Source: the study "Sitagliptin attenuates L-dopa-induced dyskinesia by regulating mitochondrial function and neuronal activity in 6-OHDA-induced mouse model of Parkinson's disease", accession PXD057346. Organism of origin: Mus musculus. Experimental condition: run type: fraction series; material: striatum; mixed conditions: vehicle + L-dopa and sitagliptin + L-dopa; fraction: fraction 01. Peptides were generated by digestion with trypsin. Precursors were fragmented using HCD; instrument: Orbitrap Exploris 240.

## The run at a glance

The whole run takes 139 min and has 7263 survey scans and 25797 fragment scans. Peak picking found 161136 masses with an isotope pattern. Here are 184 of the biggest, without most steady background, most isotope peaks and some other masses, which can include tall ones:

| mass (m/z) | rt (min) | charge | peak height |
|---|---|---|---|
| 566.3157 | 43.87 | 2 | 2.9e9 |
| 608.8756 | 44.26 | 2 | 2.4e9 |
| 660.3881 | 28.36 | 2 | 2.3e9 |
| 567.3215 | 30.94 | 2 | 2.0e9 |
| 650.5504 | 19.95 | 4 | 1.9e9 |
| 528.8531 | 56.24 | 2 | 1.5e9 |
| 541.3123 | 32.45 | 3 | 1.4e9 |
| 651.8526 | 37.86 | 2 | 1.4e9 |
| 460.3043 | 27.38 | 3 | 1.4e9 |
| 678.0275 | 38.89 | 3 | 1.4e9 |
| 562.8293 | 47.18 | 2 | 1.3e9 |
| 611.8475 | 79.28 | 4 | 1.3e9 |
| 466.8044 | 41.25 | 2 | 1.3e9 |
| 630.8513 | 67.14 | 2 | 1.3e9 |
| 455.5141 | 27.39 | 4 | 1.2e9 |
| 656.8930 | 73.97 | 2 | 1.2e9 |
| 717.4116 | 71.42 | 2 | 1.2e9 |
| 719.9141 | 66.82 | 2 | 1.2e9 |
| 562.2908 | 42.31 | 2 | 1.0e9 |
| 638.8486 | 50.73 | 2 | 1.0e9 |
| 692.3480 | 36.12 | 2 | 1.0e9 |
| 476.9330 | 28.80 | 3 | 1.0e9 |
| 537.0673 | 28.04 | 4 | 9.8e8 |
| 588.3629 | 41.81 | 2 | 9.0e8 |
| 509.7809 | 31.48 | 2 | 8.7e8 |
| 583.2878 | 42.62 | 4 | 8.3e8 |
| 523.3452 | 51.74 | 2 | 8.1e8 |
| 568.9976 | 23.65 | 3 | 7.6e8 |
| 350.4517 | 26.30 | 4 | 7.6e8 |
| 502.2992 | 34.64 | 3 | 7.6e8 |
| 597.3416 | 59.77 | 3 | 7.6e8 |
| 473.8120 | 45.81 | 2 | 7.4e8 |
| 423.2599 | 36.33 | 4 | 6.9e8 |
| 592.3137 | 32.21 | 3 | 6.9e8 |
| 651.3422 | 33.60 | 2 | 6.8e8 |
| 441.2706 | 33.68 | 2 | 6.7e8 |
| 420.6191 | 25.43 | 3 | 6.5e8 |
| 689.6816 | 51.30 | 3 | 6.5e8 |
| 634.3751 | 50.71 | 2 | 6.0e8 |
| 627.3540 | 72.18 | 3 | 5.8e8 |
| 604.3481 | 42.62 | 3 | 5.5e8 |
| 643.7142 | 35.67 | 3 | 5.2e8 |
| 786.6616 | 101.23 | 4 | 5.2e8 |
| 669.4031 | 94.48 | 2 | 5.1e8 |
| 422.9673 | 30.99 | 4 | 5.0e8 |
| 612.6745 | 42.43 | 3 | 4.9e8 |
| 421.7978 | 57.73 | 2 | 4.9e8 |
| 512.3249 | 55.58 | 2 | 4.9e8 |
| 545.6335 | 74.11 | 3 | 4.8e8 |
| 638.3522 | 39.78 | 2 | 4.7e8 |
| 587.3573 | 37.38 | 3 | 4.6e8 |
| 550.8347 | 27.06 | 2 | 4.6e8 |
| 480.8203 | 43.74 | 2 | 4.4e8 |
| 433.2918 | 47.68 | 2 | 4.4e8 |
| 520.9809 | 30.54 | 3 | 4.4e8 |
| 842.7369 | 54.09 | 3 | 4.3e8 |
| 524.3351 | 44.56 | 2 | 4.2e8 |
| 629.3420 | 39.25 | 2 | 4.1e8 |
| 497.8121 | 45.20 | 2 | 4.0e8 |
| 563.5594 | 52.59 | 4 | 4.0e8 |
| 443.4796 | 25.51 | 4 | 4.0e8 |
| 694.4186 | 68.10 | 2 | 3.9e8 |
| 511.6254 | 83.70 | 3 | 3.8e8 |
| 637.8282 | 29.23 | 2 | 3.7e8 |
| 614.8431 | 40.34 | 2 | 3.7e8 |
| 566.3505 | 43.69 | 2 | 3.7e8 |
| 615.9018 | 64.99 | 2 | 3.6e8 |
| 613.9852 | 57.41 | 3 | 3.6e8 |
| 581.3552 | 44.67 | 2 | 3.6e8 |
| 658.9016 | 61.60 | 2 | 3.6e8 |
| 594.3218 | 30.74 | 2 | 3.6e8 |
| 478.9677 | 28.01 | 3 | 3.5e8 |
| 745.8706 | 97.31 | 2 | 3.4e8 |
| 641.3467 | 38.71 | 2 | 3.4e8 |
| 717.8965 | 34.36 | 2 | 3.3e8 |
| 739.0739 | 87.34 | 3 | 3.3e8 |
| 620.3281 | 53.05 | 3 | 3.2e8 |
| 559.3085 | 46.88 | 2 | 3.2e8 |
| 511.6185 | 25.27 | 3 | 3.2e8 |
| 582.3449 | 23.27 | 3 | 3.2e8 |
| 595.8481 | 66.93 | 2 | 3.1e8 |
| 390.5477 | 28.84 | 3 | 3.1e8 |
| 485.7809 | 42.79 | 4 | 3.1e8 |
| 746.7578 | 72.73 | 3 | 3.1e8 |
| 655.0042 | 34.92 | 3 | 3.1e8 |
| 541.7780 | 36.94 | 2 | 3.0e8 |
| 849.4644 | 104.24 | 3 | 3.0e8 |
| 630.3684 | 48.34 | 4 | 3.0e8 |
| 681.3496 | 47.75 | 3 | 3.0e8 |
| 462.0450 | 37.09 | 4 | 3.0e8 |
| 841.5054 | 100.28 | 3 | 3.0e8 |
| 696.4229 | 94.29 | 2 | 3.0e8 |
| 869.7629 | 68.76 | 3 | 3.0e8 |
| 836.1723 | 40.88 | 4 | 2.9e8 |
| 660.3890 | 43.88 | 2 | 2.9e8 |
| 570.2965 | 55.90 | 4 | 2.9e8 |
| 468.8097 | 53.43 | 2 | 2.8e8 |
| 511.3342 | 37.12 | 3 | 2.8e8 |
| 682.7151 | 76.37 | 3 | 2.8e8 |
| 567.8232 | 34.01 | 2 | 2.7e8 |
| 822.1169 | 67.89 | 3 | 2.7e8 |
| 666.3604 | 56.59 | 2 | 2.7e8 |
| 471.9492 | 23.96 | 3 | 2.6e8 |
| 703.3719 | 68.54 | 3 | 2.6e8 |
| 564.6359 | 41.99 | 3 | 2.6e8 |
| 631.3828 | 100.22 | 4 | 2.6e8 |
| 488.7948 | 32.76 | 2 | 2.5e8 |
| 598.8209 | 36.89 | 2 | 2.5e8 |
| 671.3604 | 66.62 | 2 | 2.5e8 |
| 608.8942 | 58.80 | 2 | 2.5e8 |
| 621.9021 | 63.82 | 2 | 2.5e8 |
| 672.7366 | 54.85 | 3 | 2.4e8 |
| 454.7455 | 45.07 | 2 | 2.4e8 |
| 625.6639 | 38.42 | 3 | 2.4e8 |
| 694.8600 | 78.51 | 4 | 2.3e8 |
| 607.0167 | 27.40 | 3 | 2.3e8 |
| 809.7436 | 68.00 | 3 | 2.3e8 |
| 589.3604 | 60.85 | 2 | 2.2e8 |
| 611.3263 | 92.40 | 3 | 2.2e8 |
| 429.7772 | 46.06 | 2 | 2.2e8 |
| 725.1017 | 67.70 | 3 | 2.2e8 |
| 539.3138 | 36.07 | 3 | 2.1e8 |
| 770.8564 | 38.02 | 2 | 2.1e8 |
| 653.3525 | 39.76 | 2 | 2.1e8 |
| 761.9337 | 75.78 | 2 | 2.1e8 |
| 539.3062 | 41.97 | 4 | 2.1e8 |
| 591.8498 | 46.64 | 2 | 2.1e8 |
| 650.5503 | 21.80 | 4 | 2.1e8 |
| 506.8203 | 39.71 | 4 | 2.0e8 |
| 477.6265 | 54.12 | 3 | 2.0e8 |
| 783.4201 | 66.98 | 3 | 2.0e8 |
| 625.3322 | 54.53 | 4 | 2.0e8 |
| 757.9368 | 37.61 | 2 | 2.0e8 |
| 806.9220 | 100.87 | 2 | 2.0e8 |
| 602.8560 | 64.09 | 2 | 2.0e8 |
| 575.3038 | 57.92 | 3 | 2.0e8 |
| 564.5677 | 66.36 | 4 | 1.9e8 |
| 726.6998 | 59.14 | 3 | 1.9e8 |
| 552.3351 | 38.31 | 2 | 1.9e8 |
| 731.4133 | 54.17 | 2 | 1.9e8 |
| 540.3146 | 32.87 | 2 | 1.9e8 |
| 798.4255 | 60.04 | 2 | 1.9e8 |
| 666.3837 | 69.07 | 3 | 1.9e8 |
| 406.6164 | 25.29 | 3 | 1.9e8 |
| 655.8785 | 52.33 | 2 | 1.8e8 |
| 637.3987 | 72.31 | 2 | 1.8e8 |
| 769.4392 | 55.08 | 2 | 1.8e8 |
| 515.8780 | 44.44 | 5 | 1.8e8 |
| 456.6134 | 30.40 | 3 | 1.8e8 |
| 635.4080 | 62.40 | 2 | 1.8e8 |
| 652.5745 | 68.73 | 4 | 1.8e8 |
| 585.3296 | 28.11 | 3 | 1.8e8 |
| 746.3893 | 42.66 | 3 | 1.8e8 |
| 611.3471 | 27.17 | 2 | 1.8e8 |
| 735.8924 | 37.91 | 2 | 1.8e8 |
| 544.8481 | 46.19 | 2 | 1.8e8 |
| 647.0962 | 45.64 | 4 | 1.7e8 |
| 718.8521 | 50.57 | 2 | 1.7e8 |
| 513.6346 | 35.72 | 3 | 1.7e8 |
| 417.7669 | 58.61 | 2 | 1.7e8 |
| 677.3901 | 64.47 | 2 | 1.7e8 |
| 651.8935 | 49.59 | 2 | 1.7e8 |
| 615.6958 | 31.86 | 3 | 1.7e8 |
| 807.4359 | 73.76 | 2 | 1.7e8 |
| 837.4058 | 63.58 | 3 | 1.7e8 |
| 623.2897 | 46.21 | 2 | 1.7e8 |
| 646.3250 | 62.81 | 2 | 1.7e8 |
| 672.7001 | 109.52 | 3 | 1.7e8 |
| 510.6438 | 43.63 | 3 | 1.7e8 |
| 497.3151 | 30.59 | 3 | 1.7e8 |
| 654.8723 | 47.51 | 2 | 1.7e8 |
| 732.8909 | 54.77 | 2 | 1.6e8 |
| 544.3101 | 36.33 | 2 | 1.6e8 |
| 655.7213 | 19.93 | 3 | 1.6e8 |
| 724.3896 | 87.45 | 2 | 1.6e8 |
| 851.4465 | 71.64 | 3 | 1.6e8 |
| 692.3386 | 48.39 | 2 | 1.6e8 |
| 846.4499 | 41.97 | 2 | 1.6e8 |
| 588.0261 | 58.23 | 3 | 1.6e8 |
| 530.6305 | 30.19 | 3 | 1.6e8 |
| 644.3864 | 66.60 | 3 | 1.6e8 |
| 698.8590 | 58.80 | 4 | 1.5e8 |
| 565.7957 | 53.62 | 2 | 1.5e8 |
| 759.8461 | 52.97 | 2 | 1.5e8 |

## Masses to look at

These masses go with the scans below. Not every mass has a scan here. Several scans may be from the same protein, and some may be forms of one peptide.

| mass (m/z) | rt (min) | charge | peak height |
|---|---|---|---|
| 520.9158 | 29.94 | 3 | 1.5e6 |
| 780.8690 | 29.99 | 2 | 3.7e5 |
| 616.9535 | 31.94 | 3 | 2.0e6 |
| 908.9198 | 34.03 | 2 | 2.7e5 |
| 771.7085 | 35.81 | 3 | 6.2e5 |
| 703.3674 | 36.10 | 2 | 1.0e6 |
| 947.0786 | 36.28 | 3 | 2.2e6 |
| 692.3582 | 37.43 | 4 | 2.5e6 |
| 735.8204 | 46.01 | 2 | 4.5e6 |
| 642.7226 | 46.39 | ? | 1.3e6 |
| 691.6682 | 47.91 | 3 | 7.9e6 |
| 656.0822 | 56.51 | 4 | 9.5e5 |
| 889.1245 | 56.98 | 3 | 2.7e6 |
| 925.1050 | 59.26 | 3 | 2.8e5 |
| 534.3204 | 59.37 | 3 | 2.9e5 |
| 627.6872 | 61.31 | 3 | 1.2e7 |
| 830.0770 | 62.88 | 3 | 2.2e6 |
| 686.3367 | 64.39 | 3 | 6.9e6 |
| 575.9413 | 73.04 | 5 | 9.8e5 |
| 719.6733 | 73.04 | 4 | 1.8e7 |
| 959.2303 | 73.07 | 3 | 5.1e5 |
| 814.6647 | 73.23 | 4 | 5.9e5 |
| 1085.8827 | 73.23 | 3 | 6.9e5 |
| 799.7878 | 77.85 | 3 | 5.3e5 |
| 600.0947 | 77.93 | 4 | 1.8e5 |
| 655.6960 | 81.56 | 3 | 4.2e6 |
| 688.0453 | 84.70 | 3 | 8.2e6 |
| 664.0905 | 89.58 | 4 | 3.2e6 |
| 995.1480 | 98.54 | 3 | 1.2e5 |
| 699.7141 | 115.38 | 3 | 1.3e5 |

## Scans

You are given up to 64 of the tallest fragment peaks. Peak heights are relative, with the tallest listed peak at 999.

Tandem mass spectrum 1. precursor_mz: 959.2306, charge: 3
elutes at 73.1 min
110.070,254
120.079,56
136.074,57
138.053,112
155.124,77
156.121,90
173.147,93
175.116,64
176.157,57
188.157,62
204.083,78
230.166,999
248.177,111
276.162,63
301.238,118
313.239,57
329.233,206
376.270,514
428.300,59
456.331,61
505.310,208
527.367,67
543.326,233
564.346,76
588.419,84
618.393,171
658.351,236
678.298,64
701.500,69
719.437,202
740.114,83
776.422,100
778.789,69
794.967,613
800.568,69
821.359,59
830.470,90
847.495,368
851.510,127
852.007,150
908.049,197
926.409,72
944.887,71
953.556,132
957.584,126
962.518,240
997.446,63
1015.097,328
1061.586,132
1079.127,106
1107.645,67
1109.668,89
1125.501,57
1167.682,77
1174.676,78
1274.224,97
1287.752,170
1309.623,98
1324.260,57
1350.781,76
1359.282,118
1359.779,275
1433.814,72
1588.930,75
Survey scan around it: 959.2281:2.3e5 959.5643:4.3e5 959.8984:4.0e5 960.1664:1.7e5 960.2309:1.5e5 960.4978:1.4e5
Rank 1: [+229.1629]-VVDDK[+229.1629]TK[+229.1629]DLLVDQTIEK[+229.1629]
Match confidence: near certain, 99%
Other contenders: none in contention
Identified fragments: tag ion = 230.17, a1 = 301.24, b1 = 329.23, y1 = 376.27, b2 = 428.30, y2 = 505.31, b3 = 543.33, y3 = 618.39, b4 = 658.35, y4 = 719.44, b8++ = 794.97, y5-NH3 = 830.47, y5 = 847.50, b9++ = 851.51, b9++ isotope = 852.01, b10++ = 908.05, parent-NH3+++ = 953.56, b11++ = 957.58, y6 = 962.52, b12++ = 1015.10, y7 = 1061.59, b13++ = 1079.13, y13++ = 1109.67, y8 = 1174.68, y16++ = 1274.22, y9 = 1287.75, b8 = 1588.93

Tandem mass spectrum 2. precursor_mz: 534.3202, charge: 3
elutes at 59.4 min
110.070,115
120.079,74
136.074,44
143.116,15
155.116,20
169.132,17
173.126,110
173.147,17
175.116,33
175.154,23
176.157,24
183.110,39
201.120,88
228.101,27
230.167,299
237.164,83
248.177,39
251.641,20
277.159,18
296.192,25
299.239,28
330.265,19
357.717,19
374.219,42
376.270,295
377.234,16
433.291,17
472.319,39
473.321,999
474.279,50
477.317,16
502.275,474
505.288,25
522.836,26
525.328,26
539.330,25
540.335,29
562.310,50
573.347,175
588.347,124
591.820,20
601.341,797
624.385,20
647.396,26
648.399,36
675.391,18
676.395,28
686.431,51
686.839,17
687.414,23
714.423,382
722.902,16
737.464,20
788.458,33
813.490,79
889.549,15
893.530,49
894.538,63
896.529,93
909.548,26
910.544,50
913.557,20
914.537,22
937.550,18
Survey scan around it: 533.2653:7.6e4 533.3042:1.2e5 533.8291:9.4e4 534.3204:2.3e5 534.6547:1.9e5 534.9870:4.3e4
Rank 1: [+229.1629]-GSQVLVTVDPK[+229.1629]
Match confidence: near certain, 99%
Other contenders: none in contention
Identified fragments: int VT-CO = 173.13, int VT-H2O = 183.11, int VT = 201.12, tag ion = 230.17, y2++ = 237.16, b2 = 374.22, y1 = 376.27, y2 = 473.32, a3 = 474.28, b3 = 502.28, a4 = 573.35, y3 = 588.35, b4 = 601.34, a5 = 686.43, y4 = 687.41, b5 = 714.42, y5 = 788.46, b6 = 813.49, b7-H2O = 896.53, b7 = 914.54

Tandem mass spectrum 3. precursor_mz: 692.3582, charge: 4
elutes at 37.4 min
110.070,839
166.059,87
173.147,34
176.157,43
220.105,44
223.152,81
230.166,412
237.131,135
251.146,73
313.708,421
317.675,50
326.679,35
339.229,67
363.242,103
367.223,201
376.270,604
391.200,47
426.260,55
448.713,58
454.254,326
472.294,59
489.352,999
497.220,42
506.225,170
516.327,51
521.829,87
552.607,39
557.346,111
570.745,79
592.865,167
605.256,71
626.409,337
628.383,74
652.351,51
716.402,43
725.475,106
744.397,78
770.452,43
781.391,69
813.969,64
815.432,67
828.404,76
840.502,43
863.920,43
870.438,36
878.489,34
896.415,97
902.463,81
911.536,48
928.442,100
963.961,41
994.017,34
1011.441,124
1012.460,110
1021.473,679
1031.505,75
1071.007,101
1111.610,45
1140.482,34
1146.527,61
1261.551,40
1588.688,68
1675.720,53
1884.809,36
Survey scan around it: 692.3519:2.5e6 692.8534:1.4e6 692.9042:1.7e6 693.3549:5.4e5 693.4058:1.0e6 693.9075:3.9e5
Rank 1: [+229.1629]-HSPTEDDESAK[+229.1629]AEADVHLK[+229.1629]
Match confidence: near certain, 99%
Other contenders: none in contention
Identified fragments: imm H = 110.07, int HL-CO = 223.15, tag ion = 230.17, int VH = 237.13, int HL = 251.15, y3++ = 313.71, b4-H2O++ = 317.68, b4++ = 326.68, a1 = 339.23, y4++ = 363.24, b1 = 367.22, y1 = 376.27, b5++ = 391.20, a2 = 426.26, b6++ = 448.71, b2 = 454.25, y2 = 489.35, b7-H2O++ = 497.22, b7++ = 506.23, int SAK[+229.1629] = 516.33, b11+++ = 552.61, b8++ = 570.75, b9-H2O++ = 605.26, y3 = 626.41, b4 = 652.35, y4 = 725.48, y10++ = 770.45, b5 = 781.39, y11++ = 813.97, b11++ = 828.40, y5 = 840.50, b12++ = 863.92, y12++ = 878.49, b6 = 896.42, y6 = 911.54, b13++ = 928.44, b14++ = 963.96, b7 = 1011.44, b15-H2O++ = 1012.46, b15++ = 1021.47, b16++ = 1071.01, y8 = 1111.61, b8 = 1140.48

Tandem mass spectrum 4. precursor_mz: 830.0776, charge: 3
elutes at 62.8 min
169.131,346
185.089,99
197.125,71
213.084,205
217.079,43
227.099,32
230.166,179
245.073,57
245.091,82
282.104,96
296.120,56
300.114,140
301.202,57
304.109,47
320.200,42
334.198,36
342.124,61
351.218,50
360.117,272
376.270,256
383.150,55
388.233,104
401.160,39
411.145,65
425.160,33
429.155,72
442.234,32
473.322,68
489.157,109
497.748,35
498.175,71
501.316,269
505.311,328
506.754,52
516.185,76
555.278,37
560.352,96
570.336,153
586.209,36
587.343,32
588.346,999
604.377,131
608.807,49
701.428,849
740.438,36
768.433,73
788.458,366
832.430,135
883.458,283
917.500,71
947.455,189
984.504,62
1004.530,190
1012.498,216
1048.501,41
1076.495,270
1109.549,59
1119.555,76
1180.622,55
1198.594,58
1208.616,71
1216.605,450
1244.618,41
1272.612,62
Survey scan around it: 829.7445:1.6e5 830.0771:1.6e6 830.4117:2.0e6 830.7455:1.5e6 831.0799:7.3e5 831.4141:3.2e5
Rank 1: [+229.1629]-ASLSPM[+15.9949]DEPVPDSESPVEK[+229.1629]
Match confidence: near certain, 99%
Other contenders: none in contention
Identified fragments: int PV-CO = 169.13, int SP = 185.09, int PV = 197.13, int PD = 213.08, int SE = 217.08, int EP = 227.10, tag ion = 230.17, int DE = 245.07, int PM[+15.9949] = 245.09, int PDS-H2O = 282.10, int PDS = 300.11, b1 = 301.20, int SES = 304.11, int DEP = 342.12, y4++ = 351.22, int PM[+15.9949]D = 360.12, y1 = 376.27, b2 = 388.23, int SESP = 401.16, int PDSE = 429.16, a3 = 473.32, int PM[+15.9949]DE = 489.16, b3 = 501.32, y2 = 505.31, int PDSES = 516.19, a4 = 560.35, b4-H2O = 570.34, int PM[+15.9949]DEP = 586.21, b4 = 588.35, y3 = 604.38, y9++ = 608.81, y4 = 701.43, b6-CH4SO = 768.43, y5 = 788.46, b6 = 832.43, b7-CH4SO = 883.46, y6 = 917.50, b7 = 947.46, y7 = 1004.53, b8-CH4SO = 1012.50, a8 = 1048.50, b8 = 1076.50, b9-CH4SO = 1109.55, y8 = 1119.56, y9-H2O = 1198.59, b10-CH4SO = 1208.62, y9 = 1216.61, a10 = 1244.62, b10 = 1272.61

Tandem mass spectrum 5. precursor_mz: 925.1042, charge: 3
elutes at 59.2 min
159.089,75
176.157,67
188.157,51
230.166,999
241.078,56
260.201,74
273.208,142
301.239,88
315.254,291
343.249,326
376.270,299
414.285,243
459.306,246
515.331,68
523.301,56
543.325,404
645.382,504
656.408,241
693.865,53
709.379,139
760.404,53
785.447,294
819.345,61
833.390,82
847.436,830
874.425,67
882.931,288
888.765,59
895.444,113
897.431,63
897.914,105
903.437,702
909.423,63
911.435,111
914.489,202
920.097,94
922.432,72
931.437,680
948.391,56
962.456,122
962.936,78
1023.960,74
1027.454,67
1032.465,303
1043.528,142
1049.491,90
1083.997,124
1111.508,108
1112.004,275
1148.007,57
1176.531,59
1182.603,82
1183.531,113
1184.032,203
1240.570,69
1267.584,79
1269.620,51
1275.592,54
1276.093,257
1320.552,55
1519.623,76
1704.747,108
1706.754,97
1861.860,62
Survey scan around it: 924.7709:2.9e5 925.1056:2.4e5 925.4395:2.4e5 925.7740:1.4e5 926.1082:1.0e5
Rank 1: [+229.1629]-IAELEEERSQGSTSN[+0.9840]SDWM[+15.9949]K[+229.1629] as its M+1 isotope
Match confidence: likely, 70%
Other contenders: [+229.1629]-IAELEEERSQ[+0.9840]GSTSNSDWM[+15.9949]K[+229.1629] as its M+1 isotope, long shot, 15%
Identified fragments for the leading candidate: imm W = 159.09, tag ion = 230.17, a1 = 315.25, b1 = 343.25, y1 = 376.27, b2 = 414.29, y2-CH4SO = 459.31, a3 = 515.33, y2 = 523.30, b3 = 543.33, y3-CH4SO = 645.38, b4 = 656.41, y3 = 709.38, y4-CH4SO = 760.40, b5 = 785.45, y5-CH4SO = 847.44, parent-CH4SO+++ = 903.44, y5 = 911.44, b6 = 914.49, b15-H2O++ = 922.43, b15++ = 931.44, y6-CH4SO = 962.46, b17-NH3++ = 1023.96, b17++ = 1032.47, b7 = 1043.53, y7-CH4SO = 1049.49, b8-NH3 = 1182.60, b9-NH3 = 1269.62, b15 = 1861.86

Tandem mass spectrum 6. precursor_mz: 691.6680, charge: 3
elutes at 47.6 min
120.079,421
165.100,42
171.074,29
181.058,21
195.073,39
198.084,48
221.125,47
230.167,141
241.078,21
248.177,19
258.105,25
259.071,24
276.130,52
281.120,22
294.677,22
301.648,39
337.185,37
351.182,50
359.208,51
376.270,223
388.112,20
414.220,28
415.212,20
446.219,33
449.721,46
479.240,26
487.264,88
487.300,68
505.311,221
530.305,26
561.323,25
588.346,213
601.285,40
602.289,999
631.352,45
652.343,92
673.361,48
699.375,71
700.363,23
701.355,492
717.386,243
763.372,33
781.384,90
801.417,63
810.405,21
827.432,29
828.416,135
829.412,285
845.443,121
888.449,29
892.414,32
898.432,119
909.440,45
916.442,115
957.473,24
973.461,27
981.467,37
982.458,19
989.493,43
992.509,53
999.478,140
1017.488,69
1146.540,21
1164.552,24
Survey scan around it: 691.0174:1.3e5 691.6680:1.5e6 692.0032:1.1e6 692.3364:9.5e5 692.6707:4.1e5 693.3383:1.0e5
Rank 1: [+229.1629]-EQDVQSTFQEM[+15.9949]EK[+229.1629]
Match confidence: near certain, 99%
Other contenders: none in contention
Identified fragments: imm F = 120.08, tag ion = 230.17, int QE = 258.11, int FQ = 276.13, b1 = 359.21, y1 = 376.27, y5-H2O++ = 446.22, b2 = 487.26, y2-H2O = 487.30, y2 = 505.31, y3-CH4SO = 588.35, b3 = 602.29, y3 = 652.34, a4 = 673.36, b4 = 701.36, y4-CH4SO = 717.39, y4-H2O = 763.37, y4 = 781.38, a5 = 801.42, b5 = 829.41, y5-CH4SO = 845.44, a6 = 888.45, y5-NH3 = 892.41, b6-H2O = 898.43, y5 = 909.44, b6 = 916.44, a7 = 989.49, y6-CH4SO = 992.51, b7-H2O = 999.48, b7 = 1017.49, b8-H2O = 1146.54, b8 = 1164.55

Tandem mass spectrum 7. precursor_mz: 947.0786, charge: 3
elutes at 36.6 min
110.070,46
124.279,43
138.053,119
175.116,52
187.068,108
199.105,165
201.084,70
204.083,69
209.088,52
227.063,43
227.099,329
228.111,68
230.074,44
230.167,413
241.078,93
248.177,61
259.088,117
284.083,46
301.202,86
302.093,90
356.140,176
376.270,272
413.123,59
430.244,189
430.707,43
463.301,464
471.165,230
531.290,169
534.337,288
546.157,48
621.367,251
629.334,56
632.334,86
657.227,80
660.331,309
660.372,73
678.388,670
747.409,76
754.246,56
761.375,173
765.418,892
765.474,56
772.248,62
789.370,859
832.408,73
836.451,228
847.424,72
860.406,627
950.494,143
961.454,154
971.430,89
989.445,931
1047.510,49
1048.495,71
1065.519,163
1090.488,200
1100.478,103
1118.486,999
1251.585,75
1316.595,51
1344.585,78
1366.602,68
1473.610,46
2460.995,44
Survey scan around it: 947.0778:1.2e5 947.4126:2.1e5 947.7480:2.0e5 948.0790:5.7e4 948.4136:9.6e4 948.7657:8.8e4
Rank 1: [+229.1629]-AETEEAEEPEEDGEDNASGSASK[+229.1629]
Match confidence: near certain, 99%
Other contenders: none in contention
Identified fragments: int GE = 187.07, int EP-CO = 199.11, int EA = 201.08, int EP-H2O = 209.09, int EP = 227.10, int DN = 230.07, tag ion = 230.17, int EE-H2O = 241.08, int EE = 259.09, int EDG-H2O = 284.08, b1 = 301.20, int EDG = 302.09, int EEP = 356.14, y1 = 376.27, b2 = 430.24, y2 = 463.30, int PEED = 471.17, b3 = 531.29, y3 = 534.34, y4 = 621.37, a4 = 632.33, int PEEDGE = 657.23, b4 = 660.33, y5-H2O = 660.37, y5 = 678.39, y6-H2O = 747.41, a5 = 761.38, y6 = 765.42, b5 = 789.37, a6 = 832.41, y7 = 836.45, b6 = 860.41, y8 = 950.49, a7 = 961.45, b7-H2O = 971.43, b7 = 989.45, y9-H2O = 1047.51, y9-NH3 = 1048.50, y9 = 1065.52, a8 = 1090.49, b8-H2O = 1100.48, b8 = 1118.49, y11 = 1251.59, b10 = 1344.59, y12 = 1366.60, b11 = 1473.61

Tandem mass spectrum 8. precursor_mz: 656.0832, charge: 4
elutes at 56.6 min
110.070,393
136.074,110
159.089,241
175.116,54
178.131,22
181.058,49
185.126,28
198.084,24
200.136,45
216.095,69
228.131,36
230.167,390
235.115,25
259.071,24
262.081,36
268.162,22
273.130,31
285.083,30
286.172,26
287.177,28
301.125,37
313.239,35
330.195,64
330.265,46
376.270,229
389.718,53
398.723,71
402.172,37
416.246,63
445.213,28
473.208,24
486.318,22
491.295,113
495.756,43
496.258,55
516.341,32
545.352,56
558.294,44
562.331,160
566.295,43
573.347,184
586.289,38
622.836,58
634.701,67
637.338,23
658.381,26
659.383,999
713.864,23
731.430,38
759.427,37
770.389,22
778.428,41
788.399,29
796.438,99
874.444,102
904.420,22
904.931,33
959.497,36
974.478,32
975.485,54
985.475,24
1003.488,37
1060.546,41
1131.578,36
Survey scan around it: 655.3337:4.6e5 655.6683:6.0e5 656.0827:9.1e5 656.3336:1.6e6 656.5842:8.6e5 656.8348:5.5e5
Rank 1: unidentified

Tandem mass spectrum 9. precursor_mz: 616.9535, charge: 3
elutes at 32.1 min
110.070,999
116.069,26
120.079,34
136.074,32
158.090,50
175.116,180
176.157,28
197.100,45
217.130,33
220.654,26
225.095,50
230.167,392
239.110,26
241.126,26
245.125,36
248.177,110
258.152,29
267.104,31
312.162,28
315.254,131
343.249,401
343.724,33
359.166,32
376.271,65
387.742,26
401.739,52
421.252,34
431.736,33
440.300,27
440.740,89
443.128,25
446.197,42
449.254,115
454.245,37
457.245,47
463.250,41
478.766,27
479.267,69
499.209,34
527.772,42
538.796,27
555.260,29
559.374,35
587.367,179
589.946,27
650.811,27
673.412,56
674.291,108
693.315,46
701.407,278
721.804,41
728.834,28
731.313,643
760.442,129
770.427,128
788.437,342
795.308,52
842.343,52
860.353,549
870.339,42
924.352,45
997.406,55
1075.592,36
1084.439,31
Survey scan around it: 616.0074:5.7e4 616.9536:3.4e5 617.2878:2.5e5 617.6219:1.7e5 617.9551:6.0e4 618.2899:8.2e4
Rank 1: [+229.1629]-IPFNSHEGGC[+57.0215]GAAM[+15.9949]R
Match confidence: near certain, 99%
Other contenders: none in contention
Identified fragments: imm H = 110.07, imm F = 120.08, y1-NH3 = 158.09, y1 = 175.12, int SH-CO = 197.10, int PF-CO = 217.13, int SH = 225.10, tag ion = 230.17, int HE-CO = 239.11, int PF = 245.13, y2-CH4SO = 258.15, int HE = 267.10, a1 = 315.25, b1 = 343.25, int PFN = 359.17, b2 = 440.30, int PFNS = 446.20, b6-H2O++ = 454.25, y5-CH4SO = 457.25, b6++ = 463.25, b7++ = 527.77, a3 = 559.37, b3 = 587.37, a4 = 673.41, y7-CH4SO = 674.29, b11++ = 693.32, b4 = 701.41, b12++ = 728.83, y8-CH4SO = 731.31, a5 = 760.44, b5-H2O = 770.43, b5 = 788.44, y8 = 795.31, y9-CH4SO = 860.35, y9 = 924.35, y10-CH4SO = 997.41, y11-CH4SO = 1084.44

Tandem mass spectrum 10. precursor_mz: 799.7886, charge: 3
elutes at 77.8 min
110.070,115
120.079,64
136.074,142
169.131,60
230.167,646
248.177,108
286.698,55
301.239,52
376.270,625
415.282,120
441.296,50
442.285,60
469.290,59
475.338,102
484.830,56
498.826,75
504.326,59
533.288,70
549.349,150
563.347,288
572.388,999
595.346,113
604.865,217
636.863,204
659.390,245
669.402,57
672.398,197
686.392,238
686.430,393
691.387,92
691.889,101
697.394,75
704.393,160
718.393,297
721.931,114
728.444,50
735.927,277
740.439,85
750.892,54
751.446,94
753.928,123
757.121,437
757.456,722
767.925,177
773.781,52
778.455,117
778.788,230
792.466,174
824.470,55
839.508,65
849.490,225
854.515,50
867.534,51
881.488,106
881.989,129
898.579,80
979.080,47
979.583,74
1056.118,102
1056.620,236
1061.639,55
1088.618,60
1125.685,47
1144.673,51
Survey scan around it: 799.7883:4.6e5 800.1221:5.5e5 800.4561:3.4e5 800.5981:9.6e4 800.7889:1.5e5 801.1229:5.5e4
Rank 1: [+229.1629]-M[+15.9949]GVGK[+229.1629]LEM[+15.9949]YVLNPVK[+229.1629]
Match confidence: near certain, 99%
Other contenders: none in contention
Identified fragments: imm Y = 136.07, tag ion = 230.17, y3++ = 286.70, y1 = 376.27, b3-CH4SO = 469.29, y2 = 475.34, b3 = 533.29, y3 = 572.39, b7++ = 595.35, y4-NH3 = 669.40, y4 = 686.43, parent-CH4SO+++ = 778.46, parent-CH4SO+++ isotope = 778.79, y6 = 898.58, y7 = 1061.64, b7-CH4SO = 1125.69, y8-CH4SO = 1144.67

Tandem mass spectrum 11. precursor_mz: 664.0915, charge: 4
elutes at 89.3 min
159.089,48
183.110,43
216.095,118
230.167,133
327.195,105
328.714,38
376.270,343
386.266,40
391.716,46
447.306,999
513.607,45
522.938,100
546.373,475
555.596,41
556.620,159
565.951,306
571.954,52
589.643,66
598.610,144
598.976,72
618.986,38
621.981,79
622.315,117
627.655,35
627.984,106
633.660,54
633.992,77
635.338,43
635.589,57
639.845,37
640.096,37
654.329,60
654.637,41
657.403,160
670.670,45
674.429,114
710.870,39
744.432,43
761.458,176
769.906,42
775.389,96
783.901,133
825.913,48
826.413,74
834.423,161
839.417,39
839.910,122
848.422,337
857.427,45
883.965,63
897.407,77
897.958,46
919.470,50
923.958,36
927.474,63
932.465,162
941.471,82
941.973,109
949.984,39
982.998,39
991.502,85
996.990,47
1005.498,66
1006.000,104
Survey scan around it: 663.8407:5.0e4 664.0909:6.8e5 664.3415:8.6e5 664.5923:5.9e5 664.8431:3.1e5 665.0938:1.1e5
Rank 1: [+229.1629]-RTPS[+79.9663]EAERWLEEVSQVAK[+229.1629]
Match confidence: toss-up, 55%
Other contenders: [+229.1629]-RT[+79.9663]PSEAERWLEEVSQVAK[+229.1629], toss-up, 40%
Same sequence; the site is what is uncertain.
Identified fragments for the leading candidate: imm W = 159.09, int SQ = 216.10, tag ion = 230.17, b4-H3PO4++ = 327.20, y1 = 376.27, b1 = 386.27, b5-H3PO4++ = 391.72, y2 = 447.31, y3 = 546.37, b11+++ = 555.60, b12+++ = 598.61, y4-NH3 = 657.40, y4 = 674.43, y5-NH3 = 744.43, y5 = 761.46, b11-H3PO4++ = 783.90, b12-H3PO4++ = 848.42, b12++ = 897.41, b13-H3PO4++ = 897.96, b14-H3PO4++ = 941.47, b14-H3PO4++ isotope = 941.97, b15-H3PO4++ = 1005.50, b15-H3PO4++ isotope = 1006.00

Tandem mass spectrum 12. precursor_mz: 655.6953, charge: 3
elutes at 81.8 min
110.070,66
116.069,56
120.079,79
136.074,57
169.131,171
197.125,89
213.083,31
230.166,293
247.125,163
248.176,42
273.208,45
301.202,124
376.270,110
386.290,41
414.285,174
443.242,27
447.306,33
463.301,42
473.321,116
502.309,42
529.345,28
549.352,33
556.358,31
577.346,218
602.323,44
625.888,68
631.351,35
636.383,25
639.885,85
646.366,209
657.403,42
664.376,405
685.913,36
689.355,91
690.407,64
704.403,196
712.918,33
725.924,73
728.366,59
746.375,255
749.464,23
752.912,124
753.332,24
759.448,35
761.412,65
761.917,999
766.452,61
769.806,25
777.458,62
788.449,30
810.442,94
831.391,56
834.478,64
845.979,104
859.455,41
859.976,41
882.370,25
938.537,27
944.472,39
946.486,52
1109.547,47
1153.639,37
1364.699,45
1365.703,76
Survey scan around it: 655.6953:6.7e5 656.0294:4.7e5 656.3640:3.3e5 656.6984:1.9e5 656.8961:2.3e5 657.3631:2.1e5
Rank 1: [+229.1629]-ALYSLGSK[+229.1629]EDPVLD
Match confidence: near certain, 99%
Other contenders: none in contention
Identified fragments: imm Y = 136.07, int PV-CO = 169.13, int PV = 197.13, int DP = 213.08, tag ion = 230.17, y2 = 247.13, a1 = 273.21, b1 = 301.20, a2 = 386.29, b2 = 414.29, y4 = 443.24, int GSK[+229.1629] = 502.31, a3 = 549.35, b3 = 577.35, int K[+229.1629]ED = 602.32, int GSK[+229.1629]E = 631.35, a4 = 636.38, b8++ = 639.89, b4-H2O = 646.37, b4 = 664.38, int SK[+229.1629]ED = 689.36, b9++ = 704.40, a5 = 749.46, b10-H2O++ = 752.91, b5-H2O = 759.45, b10++ = 761.92, b5 = 777.46, b11++ = 810.44, b6 = 834.48, b12++ = 859.98

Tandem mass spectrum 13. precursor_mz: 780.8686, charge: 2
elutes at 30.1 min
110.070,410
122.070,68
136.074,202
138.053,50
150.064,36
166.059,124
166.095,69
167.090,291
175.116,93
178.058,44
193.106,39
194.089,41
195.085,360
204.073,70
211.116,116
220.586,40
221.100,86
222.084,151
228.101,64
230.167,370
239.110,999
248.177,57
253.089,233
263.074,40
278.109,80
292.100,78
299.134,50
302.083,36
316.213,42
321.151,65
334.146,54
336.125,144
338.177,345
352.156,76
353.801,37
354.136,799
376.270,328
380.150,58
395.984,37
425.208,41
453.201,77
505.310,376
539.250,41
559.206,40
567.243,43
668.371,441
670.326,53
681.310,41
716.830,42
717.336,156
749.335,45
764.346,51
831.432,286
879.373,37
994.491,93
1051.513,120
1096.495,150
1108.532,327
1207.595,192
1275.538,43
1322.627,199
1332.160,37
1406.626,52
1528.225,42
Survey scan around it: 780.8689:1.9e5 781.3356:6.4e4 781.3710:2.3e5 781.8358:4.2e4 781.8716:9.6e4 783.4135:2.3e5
Rank 1: THDVGGYYYEK[+229.1629]
Match confidence: near certain, 99%
Other contenders: none in contention
Identified fragments: imm H = 110.07, imm Y = 136.07, a2 = 211.12, b2-H2O = 221.10, tag ion = 230.17, b2 = 239.11, int HD = 253.09, int GGY = 278.11, b3-H2O = 336.13, int HDV = 352.16, b3 = 354.14, y1 = 376.27, a4 = 425.21, b4 = 453.20, y2 = 505.31, a6 = 539.25, b6 = 567.24, y3 = 668.37, y4 = 831.43, y5 = 994.49, y6 = 1051.51, y7 = 1108.53, y8 = 1207.60, y9 = 1322.63

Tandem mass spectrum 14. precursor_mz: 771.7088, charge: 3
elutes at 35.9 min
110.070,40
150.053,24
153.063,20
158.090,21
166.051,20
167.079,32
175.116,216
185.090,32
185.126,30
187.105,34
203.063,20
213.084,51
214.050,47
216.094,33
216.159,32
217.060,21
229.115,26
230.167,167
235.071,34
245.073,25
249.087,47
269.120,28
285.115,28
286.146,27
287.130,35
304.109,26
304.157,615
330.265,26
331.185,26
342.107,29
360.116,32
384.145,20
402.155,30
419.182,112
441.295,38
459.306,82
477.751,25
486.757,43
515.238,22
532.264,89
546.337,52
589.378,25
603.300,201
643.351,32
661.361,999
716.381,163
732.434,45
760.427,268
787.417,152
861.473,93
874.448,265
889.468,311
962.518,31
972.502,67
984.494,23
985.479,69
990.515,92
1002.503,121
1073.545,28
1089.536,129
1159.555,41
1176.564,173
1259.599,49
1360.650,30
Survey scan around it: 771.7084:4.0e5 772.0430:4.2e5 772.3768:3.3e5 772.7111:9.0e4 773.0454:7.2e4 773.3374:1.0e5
Rank 1: [+229.1629]-KTSDVETM[+15.9949]SSQSALALDER
Match confidence: likely, 65%
Other contenders: K[+229.1629]TSDVETM[+15.9949]SSQSALALDER, long shot, 35%
Same sequence; the site is what is uncertain.
Identified fragments for the leading candidate: y1-NH3 = 158.09, y1 = 175.12, int AL = 185.13, int SD = 203.06, int SQ = 216.09, int M[+15.9949]S-H2O = 217.06, int VE = 229.12, tag ion = 230.17, int M[+15.9949]S = 235.07, int DE = 245.07, int TM[+15.9949] = 249.09, y2-H2O = 286.15, y2-NH3 = 287.13, int TSD = 304.11, y2 = 304.16, a1 = 330.27, b4++ = 331.19, y3-NH3 = 402.16, y3 = 419.18, b2-H2O = 441.30, b2 = 459.31, b7-H2O++ = 486.76, y4-NH3 = 515.24, y4 = 532.26, b3 = 546.34, y5 = 603.30, b4-H2O = 643.35, b4 = 661.36, y6 = 716.38, a5 = 732.43, b5 = 760.43, y7 = 787.42, a6 = 861.47, y8 = 874.45, b6 = 889.47, a7 = 962.52, b7-H2O = 972.50, y9-H2O = 984.49, y9-NH3 = 985.48, b7 = 990.52, y9 = 1002.50, b8-CH4SO = 1073.55, y10 = 1089.54, y11 = 1176.56, y12-CH4SO = 1259.60, y13-CH4SO = 1360.65

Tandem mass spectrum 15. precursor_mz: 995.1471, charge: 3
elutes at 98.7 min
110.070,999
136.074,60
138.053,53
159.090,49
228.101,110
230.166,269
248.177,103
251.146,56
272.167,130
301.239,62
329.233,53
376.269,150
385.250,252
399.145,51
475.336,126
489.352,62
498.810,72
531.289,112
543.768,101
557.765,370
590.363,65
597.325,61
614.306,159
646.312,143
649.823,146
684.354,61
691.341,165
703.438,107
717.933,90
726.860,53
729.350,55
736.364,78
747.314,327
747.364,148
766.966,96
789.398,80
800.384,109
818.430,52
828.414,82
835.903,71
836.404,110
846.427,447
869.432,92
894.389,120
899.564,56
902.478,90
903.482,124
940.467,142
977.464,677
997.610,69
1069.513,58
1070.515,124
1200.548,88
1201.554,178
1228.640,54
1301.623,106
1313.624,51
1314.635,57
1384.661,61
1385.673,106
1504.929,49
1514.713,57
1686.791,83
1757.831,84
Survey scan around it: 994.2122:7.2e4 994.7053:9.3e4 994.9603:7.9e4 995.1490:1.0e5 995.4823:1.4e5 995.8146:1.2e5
Rank 1: [+229.1629]-VSDDTVMHLATAEALMEAGQSPDLPR
Match confidence: near certain, 99%
Other contenders: none in contention
Identified fragments: imm H = 110.07, tag ion = 230.17, int HL = 251.15, y2 = 272.17, a1 = 301.24, b1 = 329.23, y3 = 385.25, b3 = 531.29, b8++ = 557.77, y5 = 597.33, b9++ = 614.31, b4 = 646.31, b10++ = 649.82, y6 = 684.35, b11-H2O++ = 691.34, b12-H2O++ = 726.86, b5-H2O = 729.35, b5 = 747.36, b13++ = 800.38, a6 = 818.43, b6-H2O = 828.41, b14++ = 835.90, b14++ isotope = 836.40, b6 = 846.43, y8 = 869.43, y9 = 940.47, b7 = 977.46, y10 = 1069.51, y11 = 1200.55, y12 = 1313.62, y12 isotope = 1314.64, y13 = 1384.66

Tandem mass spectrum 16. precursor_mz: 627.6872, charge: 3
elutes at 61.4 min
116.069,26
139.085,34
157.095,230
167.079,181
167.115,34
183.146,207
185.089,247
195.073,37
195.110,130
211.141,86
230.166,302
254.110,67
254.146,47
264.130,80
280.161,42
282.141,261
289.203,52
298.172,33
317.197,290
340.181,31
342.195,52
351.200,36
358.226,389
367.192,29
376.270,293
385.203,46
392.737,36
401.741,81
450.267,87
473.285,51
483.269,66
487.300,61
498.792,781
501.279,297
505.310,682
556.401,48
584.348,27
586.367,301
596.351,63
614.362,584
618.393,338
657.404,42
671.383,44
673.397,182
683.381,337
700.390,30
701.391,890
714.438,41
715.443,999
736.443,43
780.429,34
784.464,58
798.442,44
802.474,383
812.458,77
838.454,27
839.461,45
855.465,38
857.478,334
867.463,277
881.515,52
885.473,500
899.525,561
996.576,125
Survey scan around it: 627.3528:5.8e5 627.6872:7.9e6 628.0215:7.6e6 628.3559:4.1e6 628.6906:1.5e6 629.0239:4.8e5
Rank 1: [+229.1629]-SPSLSPSPPSPIEK[+229.1629]
Match confidence: near certain, 99%
Other contenders: none in contention
Identified fragments: int PS-CO = 157.10, int PS-H2O = 167.08, int PP-CO = 167.12, int PI-CO = 183.15, int PS = 185.09, int PP = 195.11, int PI = 211.14, tag ion = 230.17, int PSP-H2O = 264.13, int PSL-H2O = 280.16, int PSP = 282.14, a1 = 289.20, int PSL = 298.17, b1 = 317.20, int PIE = 340.18, y4++ = 358.23, y1 = 376.27, int PSLS = 385.20, y5-H2O++ = 392.74, y5++ = 401.74, y6++ = 450.27, a3 = 473.29, b3-H2O = 483.27, y2-H2O = 487.30, y7++ = 498.79, b3 = 501.28, y2 = 505.31, a4 = 586.37, b4-H2O = 596.35, b4 = 614.36, y3 = 618.39, a5 = 673.40, b5-H2O = 683.38, b5 = 701.39, y4 = 715.44, b6-H2O = 780.43, y5-H2O = 784.46, b6 = 798.44, y5 = 802.47, a7 = 857.48, b7-H2O = 867.46, y6-H2O = 881.52, b7 = 885.47, y6 = 899.53, y7 = 996.58

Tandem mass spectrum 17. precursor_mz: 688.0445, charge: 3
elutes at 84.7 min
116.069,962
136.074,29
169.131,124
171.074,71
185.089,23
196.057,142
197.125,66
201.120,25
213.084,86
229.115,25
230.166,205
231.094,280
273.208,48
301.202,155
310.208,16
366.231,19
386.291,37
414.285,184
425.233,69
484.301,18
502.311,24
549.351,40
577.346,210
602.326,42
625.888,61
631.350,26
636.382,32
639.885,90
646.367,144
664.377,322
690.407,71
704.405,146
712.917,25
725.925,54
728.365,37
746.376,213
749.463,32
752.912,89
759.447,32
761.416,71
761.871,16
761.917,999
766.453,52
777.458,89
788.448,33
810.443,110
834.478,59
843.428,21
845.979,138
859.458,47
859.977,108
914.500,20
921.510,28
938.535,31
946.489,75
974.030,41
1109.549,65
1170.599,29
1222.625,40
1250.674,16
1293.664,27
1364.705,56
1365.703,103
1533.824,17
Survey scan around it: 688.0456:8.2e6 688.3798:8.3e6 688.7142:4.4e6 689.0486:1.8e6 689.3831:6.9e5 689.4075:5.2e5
Against scan 12, this peptide measures about 97.05 Da heavier. The peaks in common include that scan's b4, b5, b6, b8++, b9++, b10++, b11++ and b12++.
Rank 1: [+229.1629]-ALYSLGSK[+229.1629]EDPVLDP
Match confidence: near certain, 99%
Other contenders: none in contention
Identified fragments: y1 = 116.07, imm Y = 136.07, int PV-CO = 169.13, int PV = 197.13, int SL = 201.12, y2-H2O = 213.08, int LD = 229.12, tag ion = 230.17, y2 = 231.09, a1 = 273.21, b1 = 301.20, int PVL = 310.21, a2 = 386.29, b2 = 414.29, y4-H2O = 425.23, int GSK[+229.1629]-H2O = 484.30, int GSK[+229.1629] = 502.31, a3 = 549.35, b3 = 577.35, int K[+229.1629]ED = 602.33, int GSK[+229.1629]E = 631.35, a4 = 636.38, b8++ = 639.89, b4-H2O = 646.37, b4 = 664.38, b9++ = 704.41, a5 = 749.46, b10-H2O++ = 752.91, b5-H2O = 759.45, b10++ = 761.92, b5 = 777.46, b11++ = 810.44, b6 = 834.48, b12++ = 859.98, b7 = 921.51, b14++ = 974.03

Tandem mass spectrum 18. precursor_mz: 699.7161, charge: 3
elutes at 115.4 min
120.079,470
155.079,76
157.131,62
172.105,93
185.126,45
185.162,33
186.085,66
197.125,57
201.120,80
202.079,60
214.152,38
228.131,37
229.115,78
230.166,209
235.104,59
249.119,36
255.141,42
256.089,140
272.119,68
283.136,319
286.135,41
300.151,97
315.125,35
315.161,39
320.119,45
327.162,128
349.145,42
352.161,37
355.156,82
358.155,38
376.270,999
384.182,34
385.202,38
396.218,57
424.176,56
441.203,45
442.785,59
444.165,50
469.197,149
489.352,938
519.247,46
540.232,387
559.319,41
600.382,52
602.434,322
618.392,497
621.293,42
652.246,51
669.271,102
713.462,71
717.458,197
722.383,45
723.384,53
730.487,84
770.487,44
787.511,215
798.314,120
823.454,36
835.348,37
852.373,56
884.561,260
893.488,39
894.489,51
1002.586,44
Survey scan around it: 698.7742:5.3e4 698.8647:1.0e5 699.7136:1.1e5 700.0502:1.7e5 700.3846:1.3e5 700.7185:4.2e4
Rank 1: IADFGFSNLFTPGQLLK[+229.1629]
Match confidence: near certain, 99%
Other contenders: none in contention
Identified fragments: imm F = 120.08, int PG = 155.08, a2 = 157.13, b2 = 185.13, int GQ = 186.09, int SN = 202.08, int NL = 228.13, tag ion = 230.17, int FS = 235.10, int FT = 249.12, int PGQ = 283.14, b3 = 300.15, int SNL = 315.16, int DFG = 320.12, int FSN = 349.15, int FGF = 352.16, y1 = 376.27, int TPGQ = 384.18, int PGQL = 396.22, y6++ = 442.79, y2 = 489.35, y3 = 602.43, y4-NH3 = 713.46, y4 = 730.49, y5-NH3 = 770.49, y5 = 787.51, b8-NH3 = 835.35, b8 = 852.37, y6 = 884.56

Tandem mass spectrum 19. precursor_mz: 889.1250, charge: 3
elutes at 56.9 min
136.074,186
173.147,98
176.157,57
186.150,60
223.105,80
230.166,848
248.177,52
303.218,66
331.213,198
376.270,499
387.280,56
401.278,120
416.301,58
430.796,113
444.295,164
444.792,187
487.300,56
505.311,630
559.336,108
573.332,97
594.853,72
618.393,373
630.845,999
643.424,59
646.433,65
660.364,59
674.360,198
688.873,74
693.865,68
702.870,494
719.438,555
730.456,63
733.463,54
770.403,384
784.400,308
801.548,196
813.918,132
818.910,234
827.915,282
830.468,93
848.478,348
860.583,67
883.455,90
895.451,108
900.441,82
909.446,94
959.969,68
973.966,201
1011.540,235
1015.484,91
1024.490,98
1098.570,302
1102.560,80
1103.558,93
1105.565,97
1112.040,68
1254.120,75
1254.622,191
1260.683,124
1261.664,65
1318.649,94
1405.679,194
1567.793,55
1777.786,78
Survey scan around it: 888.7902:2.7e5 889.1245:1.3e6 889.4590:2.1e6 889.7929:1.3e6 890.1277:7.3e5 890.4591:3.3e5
Rank 1: [+229.1629]-TIK[+229.1629]SPC[+57.0215]DSGYSYETIEK[+229.1629]
Match confidence: near certain, 99%
Other contenders: none in contention
Identified fragments: imm Y = 136.07, tag ion = 230.17, a1 = 303.22, b1 = 331.21, y1 = 376.27, b3++ = 401.28, a2 = 416.30, b2 = 444.30, b4++ = 444.79, y2-H2O = 487.30, y2 = 505.31, b6++ = 573.33, y3 = 618.39, b7++ = 630.85, b8++ = 674.36, b9-H2O++ = 693.87, b9++ = 702.87, y4 = 719.44, b10++ = 784.40, b3 = 801.55, b11-H2O++ = 818.91, b11++ = 827.92, y5-H2O = 830.47, y5 = 848.48, parent-NH3+++ = 883.46, b12-H2O++ = 900.44, b12++ = 909.45, b13++ = 973.97, y6 = 1011.54, b14-H2O++ = 1015.48, b14++ = 1024.49, y7 = 1098.57, b7 = 1260.68, y9 = 1318.65, y10 = 1405.68, b10 = 1567.79, y13 = 1777.79

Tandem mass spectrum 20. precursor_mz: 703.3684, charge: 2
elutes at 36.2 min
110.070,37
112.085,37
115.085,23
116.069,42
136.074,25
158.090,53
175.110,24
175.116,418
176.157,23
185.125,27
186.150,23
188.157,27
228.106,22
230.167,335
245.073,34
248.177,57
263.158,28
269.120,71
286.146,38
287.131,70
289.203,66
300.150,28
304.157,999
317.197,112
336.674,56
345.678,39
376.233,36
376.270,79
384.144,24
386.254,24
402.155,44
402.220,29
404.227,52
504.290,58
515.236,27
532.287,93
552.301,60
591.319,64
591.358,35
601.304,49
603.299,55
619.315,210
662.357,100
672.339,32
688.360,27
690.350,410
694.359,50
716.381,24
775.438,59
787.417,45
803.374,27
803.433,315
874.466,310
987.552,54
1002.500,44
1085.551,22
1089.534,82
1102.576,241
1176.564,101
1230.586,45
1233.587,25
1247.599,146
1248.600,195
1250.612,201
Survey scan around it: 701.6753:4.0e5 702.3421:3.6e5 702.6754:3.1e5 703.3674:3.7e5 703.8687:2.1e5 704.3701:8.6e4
Rank 1: [+229.1629]-SSQSALALDER
Match confidence: near certain, 99%
Other contenders: none in contention
Identified fragments: imm R-NH3 = 112.09, y1-NH3 = 158.09, y1 = 175.12, int AL = 185.13, tag ion = 230.17, int DE = 245.07, y2-H2O = 286.15, y2-NH3 = 287.13, a1 = 289.20, int ALD = 300.15, y2 = 304.16, b1 = 317.20, a2 = 376.23, y3-NH3 = 402.16, b2 = 404.23, a3 = 504.29, y4-NH3 = 515.24, b3 = 532.29, a4 = 591.32, b4-H2O = 601.30, y5 = 603.30, b4 = 619.32, a5 = 662.36, b5-H2O = 672.34, b5 = 690.35, parent-H2O++ = 694.36, y6 = 716.38, a6 = 775.44, y7 = 787.42, b6 = 803.43, b7 = 874.47, b8 = 987.55, y9 = 1002.50, b9-NH3 = 1085.55, y10 = 1089.53, b9 = 1102.58

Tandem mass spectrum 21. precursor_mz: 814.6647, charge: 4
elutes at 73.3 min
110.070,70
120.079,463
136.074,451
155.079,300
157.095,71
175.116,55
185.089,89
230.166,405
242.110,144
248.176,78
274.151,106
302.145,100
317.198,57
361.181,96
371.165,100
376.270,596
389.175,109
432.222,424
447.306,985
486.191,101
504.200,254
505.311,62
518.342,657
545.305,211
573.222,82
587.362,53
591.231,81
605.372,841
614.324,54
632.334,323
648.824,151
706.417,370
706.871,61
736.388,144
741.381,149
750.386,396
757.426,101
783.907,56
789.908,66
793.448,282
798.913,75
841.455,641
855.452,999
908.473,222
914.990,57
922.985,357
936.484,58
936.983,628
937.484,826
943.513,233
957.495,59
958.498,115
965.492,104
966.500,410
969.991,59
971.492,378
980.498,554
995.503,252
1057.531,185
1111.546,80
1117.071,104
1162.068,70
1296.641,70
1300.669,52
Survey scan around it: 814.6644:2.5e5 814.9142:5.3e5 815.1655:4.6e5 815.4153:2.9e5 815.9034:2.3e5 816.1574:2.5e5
Rank 1: [+229.1629]-SDISPLTPRESSPLYSPGFSDSTSAAK[+229.1629]
Match confidence: near certain, 99%
Other contenders: none in contention
Identified fragments: imm F = 120.08, imm Y = 136.07, int PG = 155.08, int SP-CO = 157.10, int SP = 185.09, tag ion = 230.17, int SPG = 242.11, int PGF = 302.15, b1 = 317.20, y1 = 376.27, int SPGF = 389.18, b2 = 432.22, y2 = 447.31, int PGFSD = 504.20, y3 = 518.34, b3 = 545.31, y4-H2O = 587.36, int PGFSDS = 591.23, y4 = 605.37, b4-H2O = 614.32, b4 = 632.33, y11++ = 648.82, y5 = 706.42, b11++ = 706.87, b12-H2O++ = 741.38, b12++ = 750.39, b13-H2O++ = 789.91, y6 = 793.45, b13++ = 798.91, b14++ = 855.45, y7 = 908.47, b15++ = 936.98, b15++ isotope = 937.48, b7 = 943.51, b16-H2O++ = 971.49, b16++ = 980.50, y8 = 995.50, b18++ = 1057.53, y11 = 1296.64

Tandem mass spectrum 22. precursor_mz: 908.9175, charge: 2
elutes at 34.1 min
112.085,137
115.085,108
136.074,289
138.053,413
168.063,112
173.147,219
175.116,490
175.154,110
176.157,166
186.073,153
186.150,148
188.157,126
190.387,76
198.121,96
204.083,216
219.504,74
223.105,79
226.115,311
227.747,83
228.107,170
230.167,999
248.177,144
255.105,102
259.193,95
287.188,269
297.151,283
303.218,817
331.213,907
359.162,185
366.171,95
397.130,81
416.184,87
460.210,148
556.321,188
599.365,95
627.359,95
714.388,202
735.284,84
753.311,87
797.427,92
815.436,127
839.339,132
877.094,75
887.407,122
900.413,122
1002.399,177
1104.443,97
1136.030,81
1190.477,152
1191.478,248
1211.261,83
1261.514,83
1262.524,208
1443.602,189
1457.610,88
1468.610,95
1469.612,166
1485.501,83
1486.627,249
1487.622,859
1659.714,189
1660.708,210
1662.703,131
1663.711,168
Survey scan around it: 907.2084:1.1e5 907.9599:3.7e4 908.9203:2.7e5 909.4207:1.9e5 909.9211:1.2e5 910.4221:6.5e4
Rank 1: [+229.1629]-TPQASTYSYETSD[-18.0106]R
Match confidence: likely, 70%
Other contenders: [+229.1629]-TPQASTYSYETS[-18.0106]DR, long shot, 20%
Same sequence; the site is what is uncertain.
Identified fragments for the leading candidate: imm R-NH3 = 112.09, imm Y = 136.07, y1 = 175.12, tag ion = 230.17, y2-NH3 = 255.11, int PQA = 297.15, a1 = 303.22, b1 = 331.21, y3 = 359.16, y4 = 460.21, b3 = 556.32, a4 = 599.37, b4 = 627.36, b5 = 714.39, y6-NH3 = 735.28, b6-H2O = 797.43, b6 = 815.44, y7 = 839.34, parent-NH3++ = 900.41, y8 = 1002.40, y10 = 1190.48, y11 = 1261.51, y13-H2O = 1468.61, y13-H2O isotope = 1469.61, y13 = 1486.63

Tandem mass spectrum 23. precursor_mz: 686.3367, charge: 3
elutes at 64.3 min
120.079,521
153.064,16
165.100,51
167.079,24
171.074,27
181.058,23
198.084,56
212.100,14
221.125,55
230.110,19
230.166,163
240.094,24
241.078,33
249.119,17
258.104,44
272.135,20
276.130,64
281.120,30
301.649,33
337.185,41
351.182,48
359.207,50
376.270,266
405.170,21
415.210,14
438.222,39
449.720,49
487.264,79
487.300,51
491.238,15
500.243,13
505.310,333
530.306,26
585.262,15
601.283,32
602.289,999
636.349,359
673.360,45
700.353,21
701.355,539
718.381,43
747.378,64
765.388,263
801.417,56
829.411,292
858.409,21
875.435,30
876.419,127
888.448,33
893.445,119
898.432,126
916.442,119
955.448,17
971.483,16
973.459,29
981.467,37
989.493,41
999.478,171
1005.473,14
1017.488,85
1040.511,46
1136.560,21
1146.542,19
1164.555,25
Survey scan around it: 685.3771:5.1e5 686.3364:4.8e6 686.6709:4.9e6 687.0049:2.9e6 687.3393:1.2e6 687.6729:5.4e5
Relative to scan 6, the neutral mass is about 15.99 Da lighter. Recurring here: that scan's b3, b4, b5, b6, b7, b8, y1 and y2. Moved by the same mass: that scan's y3 to 636.35, y4 to 765.39, y5 to 893.45.
Rank 1: [+229.1629]-EQDVQSTFQEMEK[+229.1629]
Match confidence: near certain, 99%
Other contenders: none in contention
Identified fragments: imm F = 120.08, int TF-CO = 221.13, int QE-CO = 230.11, tag ion = 230.17, int QE-H2O = 240.09, int TF = 249.12, int QE = 258.10, int FQ = 276.13, b1 = 359.21, y1 = 376.27, int FQE = 405.17, y5-H2O++ = 438.22, b2 = 487.26, y2-H2O = 487.30, y2 = 505.31, b3-NH3 = 585.26, b3 = 602.29, y3 = 636.35, a4 = 673.36, b4 = 701.36, y4-H2O = 747.38, y4 = 765.39, a5 = 801.42, b5 = 829.41, y5-H2O = 875.44, y5-NH3 = 876.42, a6 = 888.45, y5 = 893.45, b6-H2O = 898.43, b6 = 916.44, a7 = 989.49, b7-H2O = 999.48, b7 = 1017.49, y6 = 1040.51, a8 = 1136.56, b8-H2O = 1146.54, b8 = 1164.56

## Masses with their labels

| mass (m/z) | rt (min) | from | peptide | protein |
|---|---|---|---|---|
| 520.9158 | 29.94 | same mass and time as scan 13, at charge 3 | THDVGGYYYEK[+229.1629] | Map1b |
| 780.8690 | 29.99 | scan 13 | THDVGGYYYEK[+229.1629] | Map1b |
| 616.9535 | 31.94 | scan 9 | [+229.1629]-IPFNSHEGGC[+57.0215]GAAM[+15.9949]R | Adprh |
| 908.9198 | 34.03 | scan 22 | [+229.1629]-TPQASTYSYETSD[-18.0106]R (site uncertain) | Map1b |
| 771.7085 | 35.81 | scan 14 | [+229.1629]-KTSDVETM[+15.9949]SSQSALALDER (site uncertain) | Map1b |
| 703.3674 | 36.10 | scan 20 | [+229.1629]-SSQSALALDER | Map1b |
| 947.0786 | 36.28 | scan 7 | [+229.1629]-AETEEAEEPEEDGEDNASGSASK[+229.1629] | Map1b |
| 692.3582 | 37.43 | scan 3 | [+229.1629]-HSPTEDDESAK[+229.1629]AEADVHLK[+229.1629] | Map1b |
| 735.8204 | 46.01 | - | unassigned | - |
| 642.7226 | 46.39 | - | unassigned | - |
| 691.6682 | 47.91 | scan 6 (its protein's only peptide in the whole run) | [+229.1629]-EQDVQSTFQEM[+15.9949]EK[+229.1629] | Cbr4 (rests on one peptide) |
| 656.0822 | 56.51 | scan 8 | unassigned | - |
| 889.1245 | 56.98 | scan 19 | [+229.1629]-TIK[+229.1629]SPC[+57.0215]DSGYSYETIEK[+229.1629] | Map1b |
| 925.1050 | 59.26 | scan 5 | [+229.1629]-IAELEEERSQGSTSN[+0.9840]SDWM[+15.9949]K[+229.1629] as its M+1 isotope (uncertain) | Map1b |
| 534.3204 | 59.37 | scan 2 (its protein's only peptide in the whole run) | [+229.1629]-GSQVLVTVDPK[+229.1629] | Pklr (rests on one peptide) |
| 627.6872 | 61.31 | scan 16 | [+229.1629]-SPSLSPSPPSPIEK[+229.1629] | Map1b |
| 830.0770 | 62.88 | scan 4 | [+229.1629]-ASLSPM[+15.9949]DEPVPDSESPVEK[+229.1629] | Map1b |
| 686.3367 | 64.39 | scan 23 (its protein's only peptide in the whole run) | [+229.1629]-EQDVQSTFQEMEK[+229.1629] | Cbr4 (rests on one peptide) |
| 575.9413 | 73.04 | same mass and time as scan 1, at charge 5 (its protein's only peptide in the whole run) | [+229.1629]-VVDDK[+229.1629]TK[+229.1629]DLLVDQTIEK[+229.1629] | Numbl (rests on one peptide) |
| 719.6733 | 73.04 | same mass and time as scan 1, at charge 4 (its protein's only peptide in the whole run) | [+229.1629]-VVDDK[+229.1629]TK[+229.1629]DLLVDQTIEK[+229.1629] | Numbl (rests on one peptide) |
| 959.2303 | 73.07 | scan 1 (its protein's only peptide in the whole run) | [+229.1629]-VVDDK[+229.1629]TK[+229.1629]DLLVDQTIEK[+229.1629] | Numbl (rests on one peptide) |
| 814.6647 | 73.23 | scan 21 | [+229.1629]-SDISPLTPRESSPLYSPGFSDSTSAAK[+229.1629] | Map1b |
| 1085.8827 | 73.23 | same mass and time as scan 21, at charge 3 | [+229.1629]-SDISPLTPRESSPLYSPGFSDSTSAAK[+229.1629] | Map1b |
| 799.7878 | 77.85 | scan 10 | [+229.1629]-M[+15.9949]GVGK[+229.1629]LEM[+15.9949]YVLNPVK[+229.1629] | Map1b |
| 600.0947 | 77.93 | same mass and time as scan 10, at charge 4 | [+229.1629]-M[+15.9949]GVGK[+229.1629]LEM[+15.9949]YVLNPVK[+229.1629] | Map1b |
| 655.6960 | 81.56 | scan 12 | [+229.1629]-ALYSLGSK[+229.1629]EDPVLD | Adprh |
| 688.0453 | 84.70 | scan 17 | [+229.1629]-ALYSLGSK[+229.1629]EDPVLDP | Adprh |
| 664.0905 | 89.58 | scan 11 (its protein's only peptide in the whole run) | [+229.1629]-RTPS[+79.9663]EAERWLEEVSQVAK[+229.1629] (site uncertain) | Numbl (rests on one peptide) |
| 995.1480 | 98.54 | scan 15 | [+229.1629]-VSDDTVMHLATAEALMEAGQSPDLPR | Adprh |
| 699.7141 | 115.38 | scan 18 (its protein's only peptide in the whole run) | IADFGFSNLFTPGQLLK[+229.1629] | Sik3 (rests on one peptide) |

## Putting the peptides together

- Scans 1 and 11: 2 peptides of Numb-like protein (Numbl, O08919). These scans cover residues 127-143 and 408-425 of its 604 residues.
- Scans 3, 4, 5, 7, 10, 13, 14, 16, 19, 20, 21 and 22: 12 peptides of Microtubule-associated protein 1B (Map1b, P14873). These scans cover residues 328-347, 415-429, 943-984, 1251-1264, 1370-1388, 1472-1490, 1778-1804, 1894-1904, 1908-1924 and 2047-2060 of its 2464 residues.
- Scans 9, 12, 15 and 17: 4 peptides of ADP-ribosylhydrolase ARH1 (Adprh, P54923). These scans cover residues 58-83, 125-139 and 348-362 of its 362 residues.